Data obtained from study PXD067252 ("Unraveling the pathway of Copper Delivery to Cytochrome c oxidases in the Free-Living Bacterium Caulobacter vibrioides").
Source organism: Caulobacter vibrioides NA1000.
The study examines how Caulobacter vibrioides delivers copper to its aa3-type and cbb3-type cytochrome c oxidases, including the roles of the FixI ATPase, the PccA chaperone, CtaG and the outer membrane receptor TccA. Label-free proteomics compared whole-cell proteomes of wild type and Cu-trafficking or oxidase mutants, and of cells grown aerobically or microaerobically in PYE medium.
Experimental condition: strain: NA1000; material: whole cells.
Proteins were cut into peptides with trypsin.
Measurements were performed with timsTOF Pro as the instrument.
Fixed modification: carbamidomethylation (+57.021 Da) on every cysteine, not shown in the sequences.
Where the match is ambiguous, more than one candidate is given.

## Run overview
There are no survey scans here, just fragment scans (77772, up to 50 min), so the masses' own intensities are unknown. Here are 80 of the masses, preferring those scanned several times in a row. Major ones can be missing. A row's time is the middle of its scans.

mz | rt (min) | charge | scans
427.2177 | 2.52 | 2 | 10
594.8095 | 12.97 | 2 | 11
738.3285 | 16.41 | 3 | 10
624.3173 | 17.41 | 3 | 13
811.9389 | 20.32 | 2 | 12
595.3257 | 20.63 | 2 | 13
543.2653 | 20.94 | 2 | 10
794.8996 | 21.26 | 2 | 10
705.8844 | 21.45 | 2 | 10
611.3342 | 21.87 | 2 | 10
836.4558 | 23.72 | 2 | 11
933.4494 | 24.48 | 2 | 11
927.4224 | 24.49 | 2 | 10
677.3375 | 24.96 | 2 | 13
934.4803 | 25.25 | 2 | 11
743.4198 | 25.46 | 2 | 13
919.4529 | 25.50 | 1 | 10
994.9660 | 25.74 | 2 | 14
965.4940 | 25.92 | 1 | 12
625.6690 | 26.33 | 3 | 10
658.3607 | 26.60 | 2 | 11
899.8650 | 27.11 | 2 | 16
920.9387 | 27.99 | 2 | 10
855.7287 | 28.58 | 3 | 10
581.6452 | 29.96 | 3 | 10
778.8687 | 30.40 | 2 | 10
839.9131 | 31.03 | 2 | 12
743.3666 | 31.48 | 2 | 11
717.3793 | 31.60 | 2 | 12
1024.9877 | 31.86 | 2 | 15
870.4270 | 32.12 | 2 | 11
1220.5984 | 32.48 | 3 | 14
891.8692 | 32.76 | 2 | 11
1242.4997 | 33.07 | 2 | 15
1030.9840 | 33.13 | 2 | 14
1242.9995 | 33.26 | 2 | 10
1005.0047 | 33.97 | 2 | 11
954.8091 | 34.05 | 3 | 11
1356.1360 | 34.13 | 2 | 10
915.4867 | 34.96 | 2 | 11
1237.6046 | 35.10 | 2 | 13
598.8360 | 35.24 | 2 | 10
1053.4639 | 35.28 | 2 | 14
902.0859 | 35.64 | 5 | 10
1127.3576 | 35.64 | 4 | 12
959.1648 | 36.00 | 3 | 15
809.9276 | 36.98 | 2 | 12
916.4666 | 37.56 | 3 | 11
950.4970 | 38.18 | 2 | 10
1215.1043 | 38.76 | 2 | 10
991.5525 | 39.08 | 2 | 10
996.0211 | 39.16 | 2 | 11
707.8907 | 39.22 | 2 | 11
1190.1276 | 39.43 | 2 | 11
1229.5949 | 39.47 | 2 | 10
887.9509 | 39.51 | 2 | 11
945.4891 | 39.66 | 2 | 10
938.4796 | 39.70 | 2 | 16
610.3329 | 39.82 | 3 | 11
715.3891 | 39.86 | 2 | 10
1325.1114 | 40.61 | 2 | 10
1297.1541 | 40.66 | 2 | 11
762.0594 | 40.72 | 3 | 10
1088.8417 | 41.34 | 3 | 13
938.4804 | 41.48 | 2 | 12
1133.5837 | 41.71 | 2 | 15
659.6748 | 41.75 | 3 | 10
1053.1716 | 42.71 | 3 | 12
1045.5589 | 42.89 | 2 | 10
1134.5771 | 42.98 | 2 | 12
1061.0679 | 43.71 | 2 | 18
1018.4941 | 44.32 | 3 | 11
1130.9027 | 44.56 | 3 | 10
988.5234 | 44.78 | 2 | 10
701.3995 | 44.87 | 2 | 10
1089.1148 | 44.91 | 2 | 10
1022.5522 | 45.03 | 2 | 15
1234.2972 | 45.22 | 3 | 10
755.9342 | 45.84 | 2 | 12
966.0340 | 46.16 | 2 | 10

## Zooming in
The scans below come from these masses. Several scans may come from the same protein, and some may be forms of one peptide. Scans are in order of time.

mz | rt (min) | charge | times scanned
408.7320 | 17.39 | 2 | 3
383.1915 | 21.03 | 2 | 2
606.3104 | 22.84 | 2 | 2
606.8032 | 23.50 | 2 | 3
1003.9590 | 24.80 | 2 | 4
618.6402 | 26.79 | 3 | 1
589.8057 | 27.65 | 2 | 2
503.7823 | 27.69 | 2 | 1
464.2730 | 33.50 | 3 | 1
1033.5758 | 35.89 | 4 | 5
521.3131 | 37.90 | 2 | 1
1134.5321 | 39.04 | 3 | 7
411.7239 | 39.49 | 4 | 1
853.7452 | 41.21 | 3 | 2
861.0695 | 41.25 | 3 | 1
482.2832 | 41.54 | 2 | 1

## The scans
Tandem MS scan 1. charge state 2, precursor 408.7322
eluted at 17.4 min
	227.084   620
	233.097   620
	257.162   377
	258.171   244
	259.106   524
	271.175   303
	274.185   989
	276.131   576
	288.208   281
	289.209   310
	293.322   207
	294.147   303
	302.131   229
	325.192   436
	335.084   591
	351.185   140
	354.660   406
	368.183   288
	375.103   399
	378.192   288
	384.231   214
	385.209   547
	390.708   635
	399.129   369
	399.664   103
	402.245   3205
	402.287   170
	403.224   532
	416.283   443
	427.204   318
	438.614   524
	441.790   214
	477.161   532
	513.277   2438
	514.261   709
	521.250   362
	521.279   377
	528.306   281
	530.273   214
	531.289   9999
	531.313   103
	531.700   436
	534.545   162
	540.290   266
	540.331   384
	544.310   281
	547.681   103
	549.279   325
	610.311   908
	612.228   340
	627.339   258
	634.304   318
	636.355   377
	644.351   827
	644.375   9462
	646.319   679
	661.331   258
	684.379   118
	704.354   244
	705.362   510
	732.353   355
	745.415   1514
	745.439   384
Ions assigned: 531.289 y4; 644.375 y5; 402.245 y3; 513.277 y4-H2O; 745.415 y6; 274.185 y2; 514.261 y4-NH3; 257.162 y2-NH3; 627.339 y5-NH3
Peptide candidates:
* ATIEQVR	0.99
Source protein: Conserved hypothetical cytosolic protein (CCNA_03401, A0A0H3CET9)

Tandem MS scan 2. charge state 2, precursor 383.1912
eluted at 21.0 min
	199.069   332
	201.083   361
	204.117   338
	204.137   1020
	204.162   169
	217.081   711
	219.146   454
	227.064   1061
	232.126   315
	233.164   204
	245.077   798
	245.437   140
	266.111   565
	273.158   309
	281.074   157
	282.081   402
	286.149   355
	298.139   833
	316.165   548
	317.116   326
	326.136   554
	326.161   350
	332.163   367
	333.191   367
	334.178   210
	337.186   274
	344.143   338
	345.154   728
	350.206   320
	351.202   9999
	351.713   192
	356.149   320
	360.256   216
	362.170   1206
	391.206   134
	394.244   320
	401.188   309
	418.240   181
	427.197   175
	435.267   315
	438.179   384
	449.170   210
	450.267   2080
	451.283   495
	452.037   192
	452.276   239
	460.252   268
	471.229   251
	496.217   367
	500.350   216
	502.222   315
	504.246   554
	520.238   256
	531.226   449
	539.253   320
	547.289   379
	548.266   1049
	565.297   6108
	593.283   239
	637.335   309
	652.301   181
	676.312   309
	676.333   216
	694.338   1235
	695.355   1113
Ions assigned: 351.202 y3; 565.297 y5; 450.267 y4; 694.338 y6; 362.170 int DVF; 548.266 y5-NH3; 204.137 y2; 245.077 int ED; 217.081 int ED-CO; 326.136 int EDV-H2O; 547.289 y5-H2O; 333.191 y3-H2O; 344.143 int EDV; 676.333 y6-H2O; 334.178 y3-NH3
Peptide candidates:
* AEDVFGK	0.99
Source protein: Conserved hypothetical cytosolic protein (CCNA_03401, A0A0H3CET9)

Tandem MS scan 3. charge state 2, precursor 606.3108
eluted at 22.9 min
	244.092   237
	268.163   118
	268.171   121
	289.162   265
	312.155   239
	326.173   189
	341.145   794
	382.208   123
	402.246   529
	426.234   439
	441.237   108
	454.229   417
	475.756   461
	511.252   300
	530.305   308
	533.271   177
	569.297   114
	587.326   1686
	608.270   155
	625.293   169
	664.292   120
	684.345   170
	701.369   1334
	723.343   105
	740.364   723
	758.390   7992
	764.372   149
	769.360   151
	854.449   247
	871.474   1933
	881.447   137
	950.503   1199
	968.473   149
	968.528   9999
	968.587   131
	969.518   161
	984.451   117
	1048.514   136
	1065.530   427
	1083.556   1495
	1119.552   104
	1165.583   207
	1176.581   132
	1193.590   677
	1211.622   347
Ions assigned: 968.528 y9; 758.390 y7; 871.474 y8; 587.326 y5; 1083.556 y10; 701.369 y6; 341.145 b4; 402.246 y3; 426.234 a5; 454.229 b5; 530.305 y4; 511.252 b6; 289.162 y2; 854.449 y8-NH3; 244.092 b3; 326.173 int DPI; 533.271 y10-H2O²⁺; 684.345 y6-NH3; 625.293 b7; 608.270 b7-NH3; 382.208 int PIGN
Peptide candidates:
* GADPIGNGQLNR	0.99
Source protein: Conserved hypothetical cytosolic protein (CCNA_03401, A0A0H3CET9)

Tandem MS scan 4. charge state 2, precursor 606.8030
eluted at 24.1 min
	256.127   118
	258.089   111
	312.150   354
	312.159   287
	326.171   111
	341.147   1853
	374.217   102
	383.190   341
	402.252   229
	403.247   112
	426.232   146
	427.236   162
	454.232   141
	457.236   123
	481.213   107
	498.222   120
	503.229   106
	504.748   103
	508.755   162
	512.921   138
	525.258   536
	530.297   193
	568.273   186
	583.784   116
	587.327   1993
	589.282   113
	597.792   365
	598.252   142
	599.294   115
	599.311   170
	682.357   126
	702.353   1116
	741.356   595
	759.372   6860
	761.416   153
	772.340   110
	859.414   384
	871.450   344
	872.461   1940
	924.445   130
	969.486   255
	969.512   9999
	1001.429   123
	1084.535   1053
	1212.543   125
Relative to scan 3, the neutral mass is about 0.98 Da heavier. Shared peaks include scan 3's b4, b5, y3, y4 and y5. Shifted by that mass: that scan's y6 to 702.353, y7 to 759.372, y8 to 872.461, y9 to 969.512, y10 to 1084.535.
Ions assigned: 969.512 y9; 759.372 y7; 587.327 y5; 872.461 y8; 341.147 b4; 702.353 y6; 1084.535 y10; 597.792 p-H2O²⁺; 383.190 int DPIG; 402.252 y3; 530.297 y4; 568.273 int PIGN(+0.98)GQ; 454.232 b5; 924.445 b10; 326.171 int DPI
Peptide candidates:
* GADPIGN(+0.98)GQLNR	0.99
Source protein: Conserved hypothetical cytosolic protein (CCNA_03401, A0A0H3CET9)

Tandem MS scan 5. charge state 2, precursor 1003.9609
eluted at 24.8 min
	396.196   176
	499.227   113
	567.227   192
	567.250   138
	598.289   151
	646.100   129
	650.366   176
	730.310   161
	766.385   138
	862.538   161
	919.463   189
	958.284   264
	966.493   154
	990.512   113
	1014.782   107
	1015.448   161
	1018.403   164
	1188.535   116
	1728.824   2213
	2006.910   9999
Ions assigned: none
Peptide candidates: no confident match

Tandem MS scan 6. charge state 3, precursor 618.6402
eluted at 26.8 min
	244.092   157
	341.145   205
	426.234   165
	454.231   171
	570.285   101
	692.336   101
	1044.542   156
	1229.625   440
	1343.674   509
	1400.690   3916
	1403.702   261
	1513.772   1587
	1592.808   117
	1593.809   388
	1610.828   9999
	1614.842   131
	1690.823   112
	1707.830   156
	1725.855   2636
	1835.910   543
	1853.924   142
Compared with scan 3, this peptide measures about 642.29 Da heavier. Shared peaks include that scan's b3, b4 and b5. Shifted by that mass: that scan's y3 to 1044.542 (y8 here), y5 to 1229.625 (y10 here), y6 to 1343.674 (y11 here), y7 to 1400.690 (y12 here), y8 to 1513.772 (y13 here).
Ions assigned: 1610.828 y14; 1400.690 y12; 1725.855 y15; 1513.772 y13; 1343.674 y11; 1229.625 y10; 1593.809 y14-NH3; 341.145 b4; 454.231 b5; 426.234 a5; 244.092 b3; 1044.542 y8; 1707.830 y15-H2O; 1853.924 p; 1592.808 y14-H2O; 692.336 y12-NH3²⁺
Peptide candidates:
* GADPIGNGQLNREELDR	0.90
Source protein: Conserved hypothetical cytosolic protein (CCNA_03401, A0A0H3CET9)

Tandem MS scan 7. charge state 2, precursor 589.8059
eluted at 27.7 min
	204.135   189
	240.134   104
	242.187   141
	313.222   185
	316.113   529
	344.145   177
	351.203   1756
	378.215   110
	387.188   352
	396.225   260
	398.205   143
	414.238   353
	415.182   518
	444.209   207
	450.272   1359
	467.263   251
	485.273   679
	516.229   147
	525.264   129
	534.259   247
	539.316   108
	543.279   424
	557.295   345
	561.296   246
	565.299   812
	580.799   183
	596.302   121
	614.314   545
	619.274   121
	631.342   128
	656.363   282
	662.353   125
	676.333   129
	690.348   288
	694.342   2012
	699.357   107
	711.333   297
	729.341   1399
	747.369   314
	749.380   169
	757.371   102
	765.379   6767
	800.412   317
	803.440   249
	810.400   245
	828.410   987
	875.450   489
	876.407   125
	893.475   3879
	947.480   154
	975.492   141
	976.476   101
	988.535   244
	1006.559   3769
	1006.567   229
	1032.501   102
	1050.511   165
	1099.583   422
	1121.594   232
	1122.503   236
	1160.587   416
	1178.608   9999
Against scan 2, this peptide measures about 413.23 Da heavier. The peaks in common include that scan's y2, y3, y4, y5 and y6.
Ions assigned: 1178.608 p; 765.379 y7; 893.475 y8; 1006.559 y9; 694.342 y6; 351.203 y3; 729.341 b7; 450.272 y4; 828.410 b8; 565.299 y5; 485.273 b5; 614.314 b6; 316.113 int AED; 415.182 int AEDV; 414.238 b4; 800.412 a8; 747.369 y7-H2O; 711.333 b7-H2O; 396.225 b4-H2O; 467.263 b5-H2O; 561.296 y10²⁺; 810.400 b8-H2O; 1121.594 y10; 444.209 int KAED; 204.135 y2; 313.222 int LKA; 580.799 p-H2O²⁺; 344.145 int EDV; 242.187 int LK; 676.333 y6-H2O; 596.302 b6-H2O; 1032.501 b10
Peptide candidates:
* GDLKAEDVFGK	0.99
Source protein: Conserved hypothetical cytosolic protein (CCNA_03401, A0A0H3CET9)

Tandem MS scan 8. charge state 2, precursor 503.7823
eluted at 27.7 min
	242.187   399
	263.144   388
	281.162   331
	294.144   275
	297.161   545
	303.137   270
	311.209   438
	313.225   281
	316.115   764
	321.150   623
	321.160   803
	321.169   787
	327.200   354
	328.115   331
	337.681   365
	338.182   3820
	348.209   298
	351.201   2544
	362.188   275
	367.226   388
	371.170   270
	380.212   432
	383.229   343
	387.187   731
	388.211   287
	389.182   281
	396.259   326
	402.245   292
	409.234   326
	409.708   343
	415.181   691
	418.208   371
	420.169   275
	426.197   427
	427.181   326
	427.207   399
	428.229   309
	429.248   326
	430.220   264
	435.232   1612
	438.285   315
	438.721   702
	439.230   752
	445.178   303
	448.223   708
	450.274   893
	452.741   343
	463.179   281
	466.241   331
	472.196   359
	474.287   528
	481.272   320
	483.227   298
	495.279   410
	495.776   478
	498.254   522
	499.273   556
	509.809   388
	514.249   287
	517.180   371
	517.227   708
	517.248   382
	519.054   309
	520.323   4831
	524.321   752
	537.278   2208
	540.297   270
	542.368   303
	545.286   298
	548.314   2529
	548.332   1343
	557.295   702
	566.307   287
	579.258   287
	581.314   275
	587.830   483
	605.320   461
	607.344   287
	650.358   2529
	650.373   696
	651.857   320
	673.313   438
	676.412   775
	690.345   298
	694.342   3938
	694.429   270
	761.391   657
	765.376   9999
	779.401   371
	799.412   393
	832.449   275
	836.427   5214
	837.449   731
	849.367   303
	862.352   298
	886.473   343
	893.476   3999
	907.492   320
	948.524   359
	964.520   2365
Against scan 7, the neutral mass is about 172.05 Da lighter. Recurring here: that scan's y3, y4, y6, y7 and y8. Moved by the same mass: that scan's b4 to 242.187 (b2 here), b5 to 313.225 (b3 here), b7 to 557.295 (b5 here).
Ions assigned: 765.376 y7; 893.476 y8; 694.342 y6; 351.201 y3; 450.274 y4; 316.115 int AED; 557.295 b5; 415.181 int AEDV; 242.187 b2; 313.225 b3
Peptide candidates:
* LKAEDVFGK	0.90
Source protein: Conserved hypothetical cytosolic protein (CCNA_03401, A0A0H3CET9)

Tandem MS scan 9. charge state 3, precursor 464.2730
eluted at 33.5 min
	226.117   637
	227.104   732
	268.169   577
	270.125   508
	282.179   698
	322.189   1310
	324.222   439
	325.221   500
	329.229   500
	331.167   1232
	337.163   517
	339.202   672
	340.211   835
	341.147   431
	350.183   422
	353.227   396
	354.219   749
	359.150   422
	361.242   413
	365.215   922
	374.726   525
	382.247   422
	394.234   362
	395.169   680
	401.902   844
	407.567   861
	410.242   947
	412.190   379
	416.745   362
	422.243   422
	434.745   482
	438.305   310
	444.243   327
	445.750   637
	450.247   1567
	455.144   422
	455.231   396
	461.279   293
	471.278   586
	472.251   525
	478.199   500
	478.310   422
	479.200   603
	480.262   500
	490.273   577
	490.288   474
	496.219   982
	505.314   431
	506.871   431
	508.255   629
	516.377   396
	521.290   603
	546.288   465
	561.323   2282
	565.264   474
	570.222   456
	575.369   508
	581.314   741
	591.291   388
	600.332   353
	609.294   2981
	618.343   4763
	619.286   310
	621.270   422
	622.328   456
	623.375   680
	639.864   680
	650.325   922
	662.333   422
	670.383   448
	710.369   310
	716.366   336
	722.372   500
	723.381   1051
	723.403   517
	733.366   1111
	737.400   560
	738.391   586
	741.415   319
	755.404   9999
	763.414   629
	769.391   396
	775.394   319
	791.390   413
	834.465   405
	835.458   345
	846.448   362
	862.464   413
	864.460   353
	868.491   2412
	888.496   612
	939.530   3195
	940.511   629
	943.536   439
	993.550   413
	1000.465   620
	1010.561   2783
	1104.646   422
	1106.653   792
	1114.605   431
Ions assigned: 755.404 y7; 618.343 y6; 939.530 y9; 1010.561 y10; 868.491 y8; 561.323 y5; 322.189 int AIH; 282.179 int PIA; 395.169 int HGAE; 339.202 int GPIA; 738.391 y7-NH3; 268.169 b3; 737.400 y7-H2O; 434.745 y8²⁺; 490.288 y4; 505.314 b6-H2O; 361.242 y3; 993.550 y10-NH3; 600.332 y6-H2O
Peptide candidates:
* LGPIAAIHGAETLK	0.99
Source protein: Aminobenzoyl-glutamate transport protein (CCNA_00782, A0A0H3C6A0)

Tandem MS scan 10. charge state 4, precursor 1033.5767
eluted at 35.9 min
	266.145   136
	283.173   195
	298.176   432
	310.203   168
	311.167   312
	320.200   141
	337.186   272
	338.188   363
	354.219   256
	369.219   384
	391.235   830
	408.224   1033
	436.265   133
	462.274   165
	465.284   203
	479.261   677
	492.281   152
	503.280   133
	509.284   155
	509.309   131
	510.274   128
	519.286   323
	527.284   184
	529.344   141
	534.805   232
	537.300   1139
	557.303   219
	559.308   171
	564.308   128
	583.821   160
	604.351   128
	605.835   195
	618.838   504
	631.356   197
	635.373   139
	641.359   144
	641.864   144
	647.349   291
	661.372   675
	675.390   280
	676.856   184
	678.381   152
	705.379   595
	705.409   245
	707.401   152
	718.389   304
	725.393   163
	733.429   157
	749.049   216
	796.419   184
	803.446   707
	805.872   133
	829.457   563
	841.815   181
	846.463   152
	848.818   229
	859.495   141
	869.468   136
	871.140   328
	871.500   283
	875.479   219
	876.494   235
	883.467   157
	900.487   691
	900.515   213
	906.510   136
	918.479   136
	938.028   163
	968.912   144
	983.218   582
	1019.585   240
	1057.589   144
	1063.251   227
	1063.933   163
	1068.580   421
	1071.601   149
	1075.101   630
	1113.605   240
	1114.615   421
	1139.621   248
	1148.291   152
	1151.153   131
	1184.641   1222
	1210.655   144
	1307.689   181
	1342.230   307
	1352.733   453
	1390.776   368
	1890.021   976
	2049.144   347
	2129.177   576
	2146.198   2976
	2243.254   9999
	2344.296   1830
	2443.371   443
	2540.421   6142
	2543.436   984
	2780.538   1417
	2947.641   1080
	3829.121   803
Ions assigned: none
Peptide candidates: none found

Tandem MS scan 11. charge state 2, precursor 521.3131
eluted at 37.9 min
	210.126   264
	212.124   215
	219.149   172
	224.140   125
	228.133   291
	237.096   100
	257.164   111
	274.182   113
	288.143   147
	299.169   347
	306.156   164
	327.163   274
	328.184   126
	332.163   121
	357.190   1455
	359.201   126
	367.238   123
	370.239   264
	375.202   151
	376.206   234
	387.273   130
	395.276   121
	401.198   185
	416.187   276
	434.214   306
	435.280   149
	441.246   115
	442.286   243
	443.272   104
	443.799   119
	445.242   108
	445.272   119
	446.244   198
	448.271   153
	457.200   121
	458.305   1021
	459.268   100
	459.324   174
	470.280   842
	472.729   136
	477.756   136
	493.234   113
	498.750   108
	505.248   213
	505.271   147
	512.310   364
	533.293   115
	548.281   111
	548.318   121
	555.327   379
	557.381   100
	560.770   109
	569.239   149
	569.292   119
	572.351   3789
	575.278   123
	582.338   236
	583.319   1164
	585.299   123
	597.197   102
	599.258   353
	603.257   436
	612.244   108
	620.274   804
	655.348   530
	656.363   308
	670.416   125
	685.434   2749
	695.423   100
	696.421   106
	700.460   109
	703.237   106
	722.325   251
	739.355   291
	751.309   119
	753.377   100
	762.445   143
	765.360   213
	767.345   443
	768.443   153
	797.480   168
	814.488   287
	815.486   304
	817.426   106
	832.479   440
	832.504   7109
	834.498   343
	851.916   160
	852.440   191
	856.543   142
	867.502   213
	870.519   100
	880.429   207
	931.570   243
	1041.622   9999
Ions assigned: none
Peptide candidates: no peptide assigned

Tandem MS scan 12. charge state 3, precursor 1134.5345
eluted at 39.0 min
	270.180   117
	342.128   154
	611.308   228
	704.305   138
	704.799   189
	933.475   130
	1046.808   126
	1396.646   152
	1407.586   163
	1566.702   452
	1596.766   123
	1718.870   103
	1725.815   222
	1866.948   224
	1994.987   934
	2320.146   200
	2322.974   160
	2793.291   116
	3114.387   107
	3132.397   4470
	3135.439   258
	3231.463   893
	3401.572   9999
Ions assigned: 3401.572 p; 3132.397 y27; 1994.987 b19; 3231.463 y28; 1566.702 y27²⁺; 611.308 b6; 2320.146 b22; 1407.586 y11; 342.128 int PED; 704.305 y11²⁺; 933.475 b18²⁺; 270.180 b3; 3114.387 y27-H2O; 1718.870 b17
Peptide candidates:
* GIVPEDPTLRPASEAGQFEPEVEEEEEDFR	0.60
* none of these	0.40
Source protein: Conserved hypothetical cytosolic protein (CCNA_03401, A0A0H3CET9), if the peptide is right

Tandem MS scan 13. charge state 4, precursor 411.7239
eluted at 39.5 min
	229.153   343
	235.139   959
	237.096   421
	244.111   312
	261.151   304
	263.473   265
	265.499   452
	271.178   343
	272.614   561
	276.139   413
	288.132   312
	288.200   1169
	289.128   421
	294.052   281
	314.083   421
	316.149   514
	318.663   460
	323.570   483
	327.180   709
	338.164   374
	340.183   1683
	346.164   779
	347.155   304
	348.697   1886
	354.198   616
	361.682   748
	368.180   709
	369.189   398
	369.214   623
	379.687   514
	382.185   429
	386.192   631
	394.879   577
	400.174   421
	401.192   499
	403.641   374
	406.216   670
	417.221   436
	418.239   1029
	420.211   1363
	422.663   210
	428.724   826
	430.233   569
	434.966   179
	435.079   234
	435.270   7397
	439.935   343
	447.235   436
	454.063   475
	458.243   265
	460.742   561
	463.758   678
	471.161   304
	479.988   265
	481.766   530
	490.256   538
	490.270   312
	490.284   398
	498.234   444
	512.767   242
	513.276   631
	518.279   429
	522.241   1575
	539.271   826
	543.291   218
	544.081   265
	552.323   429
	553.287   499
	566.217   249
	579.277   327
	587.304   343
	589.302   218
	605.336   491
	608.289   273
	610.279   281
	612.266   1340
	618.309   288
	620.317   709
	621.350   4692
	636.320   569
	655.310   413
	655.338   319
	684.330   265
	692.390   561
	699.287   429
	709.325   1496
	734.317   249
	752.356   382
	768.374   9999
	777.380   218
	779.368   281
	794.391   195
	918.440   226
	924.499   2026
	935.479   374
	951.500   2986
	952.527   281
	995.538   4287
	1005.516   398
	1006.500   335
Ions assigned: 768.374 b6; 435.270 y3; 621.350 y4; 420.211 b7²⁺; 288.200 y2; 418.239 y3-NH3; 539.271 b4-NH3; 327.180 b5²⁺; 636.320 b5-NH3; 692.390 y5; 318.663 b5-NH3²⁺; 447.235 int WFL; 382.185 b3-H2O; 518.279 int IAWF; 369.189 int DRP; 1005.516 b9-H2O; 935.479 b8-NH3; 271.178 y2-NH3; 1006.500 b9-NH3
Peptide candidates:
* RQDRPDAIAWFLR	0.99
Source protein: Conserved hypothetical cytosolic protein (CCNA_03401, A0A0H3CET9)

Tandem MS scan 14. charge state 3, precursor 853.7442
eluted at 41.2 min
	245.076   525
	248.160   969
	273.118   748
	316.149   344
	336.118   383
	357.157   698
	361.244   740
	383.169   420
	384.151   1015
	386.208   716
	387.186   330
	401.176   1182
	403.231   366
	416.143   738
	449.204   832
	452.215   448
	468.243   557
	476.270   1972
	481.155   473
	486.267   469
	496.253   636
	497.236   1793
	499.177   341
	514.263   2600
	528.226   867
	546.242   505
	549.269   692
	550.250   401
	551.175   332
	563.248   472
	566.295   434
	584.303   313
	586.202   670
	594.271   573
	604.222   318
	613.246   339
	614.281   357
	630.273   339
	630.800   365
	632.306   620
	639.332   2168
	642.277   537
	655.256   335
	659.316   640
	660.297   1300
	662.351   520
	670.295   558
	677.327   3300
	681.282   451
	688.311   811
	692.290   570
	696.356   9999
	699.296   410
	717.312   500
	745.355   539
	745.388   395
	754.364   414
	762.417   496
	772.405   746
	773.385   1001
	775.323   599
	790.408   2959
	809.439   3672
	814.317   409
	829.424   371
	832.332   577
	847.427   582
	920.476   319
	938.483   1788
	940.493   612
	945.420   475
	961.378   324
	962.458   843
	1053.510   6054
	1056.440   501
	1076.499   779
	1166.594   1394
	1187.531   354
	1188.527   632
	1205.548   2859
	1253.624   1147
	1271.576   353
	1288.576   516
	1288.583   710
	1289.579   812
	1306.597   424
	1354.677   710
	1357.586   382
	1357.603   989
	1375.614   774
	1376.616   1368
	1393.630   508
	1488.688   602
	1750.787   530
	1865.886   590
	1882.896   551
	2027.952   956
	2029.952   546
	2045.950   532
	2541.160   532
Ions assigned: 696.356 y6; 1053.510 y9; 809.439 y7; 677.327 b6; 790.408 b7; 1205.548 b11; 514.263 b5; 639.332 y5; 476.270 y4; 497.236 b5-NH3; 938.483 y8; 1166.594 y10; 660.297 b6-NH3; 401.176 b4; 1253.624 y11; 384.151 b4-NH3; 773.385 b7-NH3; 248.160 y2; 2027.952 y18-H2O; 962.458 b9; 449.204 int YLGD; 1289.579 b12-NH3; 1076.499 b10; 1375.614 b13-H2O; 273.118 b3; 772.405 b7-H2O; 361.244 y3; 416.143 int GDNE; 1288.583 b12-H2O; 1354.677 y12; 659.316 b6-H2O; 496.253 b5-H2O; 1188.527 b11-NH3; 1488.688 b14-H2O; 1865.886 y17-NH3; 847.427 b8; 1882.896 y17; 2045.950 y18; 1750.787 b16; 245.076 int DE; 1393.630 b13; 762.417 a7; 945.420 b9-NH3; 486.267 a5; 1306.597 b12; 383.169 b4-H2O; 336.118 int GYD; 829.424 b8-H2O; 1187.531 b11-H2O; 316.149 int SID; 920.476 y8-H2O
Peptide candidates:
* QSGQLYLGDNETSIDELGYDITK	0.99
Source protein: TonB accessory protein exbD (exbD, A0A0H3C9Q8)

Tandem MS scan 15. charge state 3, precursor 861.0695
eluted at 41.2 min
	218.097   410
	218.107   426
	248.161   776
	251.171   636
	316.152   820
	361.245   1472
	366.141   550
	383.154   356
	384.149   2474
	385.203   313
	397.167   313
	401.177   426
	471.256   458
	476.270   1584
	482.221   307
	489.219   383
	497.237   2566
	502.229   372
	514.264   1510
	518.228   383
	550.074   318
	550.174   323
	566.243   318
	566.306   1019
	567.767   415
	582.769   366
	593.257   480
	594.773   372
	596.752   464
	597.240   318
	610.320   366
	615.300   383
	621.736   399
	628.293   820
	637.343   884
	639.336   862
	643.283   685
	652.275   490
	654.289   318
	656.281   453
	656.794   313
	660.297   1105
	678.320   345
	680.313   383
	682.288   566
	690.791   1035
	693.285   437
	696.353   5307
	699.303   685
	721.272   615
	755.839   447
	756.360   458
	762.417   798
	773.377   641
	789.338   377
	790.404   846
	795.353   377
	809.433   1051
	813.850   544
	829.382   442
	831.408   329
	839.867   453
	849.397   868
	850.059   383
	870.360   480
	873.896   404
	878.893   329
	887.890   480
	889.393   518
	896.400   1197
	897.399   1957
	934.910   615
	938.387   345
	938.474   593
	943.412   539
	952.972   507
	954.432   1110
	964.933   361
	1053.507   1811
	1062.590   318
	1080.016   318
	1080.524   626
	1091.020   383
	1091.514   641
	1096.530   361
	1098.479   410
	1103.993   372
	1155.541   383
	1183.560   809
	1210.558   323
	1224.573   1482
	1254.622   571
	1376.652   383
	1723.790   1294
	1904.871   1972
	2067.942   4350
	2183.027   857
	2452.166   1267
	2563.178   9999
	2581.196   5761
Relative to scan 14, the neutral mass is about 21.98 Da heavier. The peaks in common include that scan's y2, y3, y4, y5, y6, y7, y8 and y9. Shifted by that mass: that scan's b10 to 1098.479, y17 to 1904.871, y18 to 2067.942.
Ions assigned: 2581.196 p; 696.353 y6; 2067.942 y18; 497.237 b5-NH3; 384.149 b4-NH3; 1904.871 y17; 1053.507 y9; 476.270 y4; 514.264 b5; 361.245 y3; 896.400 y16²⁺; 660.297 b6-NH3; 809.433 y7; 639.336 y5; 790.404 b7; 316.152 int SID; 1183.560 y21²⁺; 762.417 a7; 248.161 y2; 773.377 b7-NH3; 1091.514 y19²⁺ iso1; 938.474 y8; 887.890 y16-NH3²⁺; 401.177 b4; 1098.479 b10; 1091.020 y19²⁺
Peptide candidates:
* QSGQLYLGDNETSIDELGYDITK and a sodium ion in place of a proton (+21.982 Da), position not fixed by the fragments	0.90
Source protein: TonB accessory protein exbD (exbD, A0A0H3C9Q8)

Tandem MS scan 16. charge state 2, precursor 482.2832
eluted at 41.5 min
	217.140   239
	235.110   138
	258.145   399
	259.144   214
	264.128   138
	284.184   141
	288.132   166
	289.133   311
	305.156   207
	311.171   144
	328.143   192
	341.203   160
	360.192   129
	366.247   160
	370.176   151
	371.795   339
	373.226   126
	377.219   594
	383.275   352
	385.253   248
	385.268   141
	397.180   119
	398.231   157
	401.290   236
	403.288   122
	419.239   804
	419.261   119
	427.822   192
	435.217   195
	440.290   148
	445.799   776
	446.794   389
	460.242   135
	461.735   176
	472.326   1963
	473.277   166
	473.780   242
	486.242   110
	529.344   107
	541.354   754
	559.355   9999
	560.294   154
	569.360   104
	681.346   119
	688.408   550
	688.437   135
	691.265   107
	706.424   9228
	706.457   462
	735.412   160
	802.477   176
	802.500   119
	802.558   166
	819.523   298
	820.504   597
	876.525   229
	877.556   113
Ions assigned: 559.355 y5; 706.424 y6; 472.326 y4; 541.354 y5-H2O; 688.408 y6-H2O; 258.145 b3; 383.275 y3-H2O; 819.523 y7; 473.780 p-NH3²⁺; 401.290 y3; 876.525 y8; 802.477 y7-NH3; 473.277 p-H2O²⁺
Peptide candidates:
* SGLFSALIR	0.99
Source protein: Aminobenzoyl-glutamate transport protein (CCNA_00782, A0A0H3C6A0)

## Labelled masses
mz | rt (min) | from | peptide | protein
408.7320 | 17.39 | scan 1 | ATIEQVR | Conserved hypothetical cytosolic protein (A0A0H3CET9)
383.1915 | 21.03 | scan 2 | AEDVFGK | Conserved hypothetical cytosolic protein (A0A0H3CET9)
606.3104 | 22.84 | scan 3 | GADPIGNGQLNR | Conserved hypothetical cytosolic protein (A0A0H3CET9)
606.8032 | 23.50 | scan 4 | GADPIGN(+0.98)GQLNR | Conserved hypothetical cytosolic protein (A0A0H3CET9)
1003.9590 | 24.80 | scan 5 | no label | -
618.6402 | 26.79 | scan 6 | GADPIGNGQLNREELDR | Conserved hypothetical cytosolic protein (A0A0H3CET9)
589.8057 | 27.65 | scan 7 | GDLKAEDVFGK | Conserved hypothetical cytosolic protein (A0A0H3CET9)
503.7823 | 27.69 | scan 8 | LKAEDVFGK | Conserved hypothetical cytosolic protein (A0A0H3CET9)
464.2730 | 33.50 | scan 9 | LGPIAAIHGAETLK | Aminobenzoyl-glutamate transport protein (A0A0H3C6A0)
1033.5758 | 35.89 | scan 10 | no label | -
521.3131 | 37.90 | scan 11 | no label | -
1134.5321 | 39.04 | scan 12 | GIVPEDPTLRPASEAGQFEPEVEEEEEDFR (uncertain) | Conserved hypothetical cytosolic protein (A0A0H3CET9), if the peptide is right
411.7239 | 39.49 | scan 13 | RQDRPDAIAWFLR | Conserved hypothetical cytosolic protein (A0A0H3CET9)
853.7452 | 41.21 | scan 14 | QSGQLYLGDNETSIDELGYDITK | exbD
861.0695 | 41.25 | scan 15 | QSGQLYLGDNETSIDELGYDITK with a sodium ion in place of a proton (+21.982 Da) (unlocalised) | exbD
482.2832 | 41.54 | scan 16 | SGLFSALIR | Aminobenzoyl-glutamate transport protein (A0A0H3C6A0)

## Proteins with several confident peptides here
- Scans 1, 2, 3, 4, 6, 7, 8 and 13: 7 peptides of Conserved hypothetical cytosolic protein (CCNA_03401, A0A0H3CET9). These scans cover residues 50-66, 101-113, 132-138 and 216-226 of its 237 residues. Scan 12 may belong here too.
- Scans 9 and 16: 2 peptides of Aminobenzoyl-glutamate transport protein (CCNA_00782, A0A0H3C6A0). These scans cover residues 123-131 and 389-402 of its 539 residues.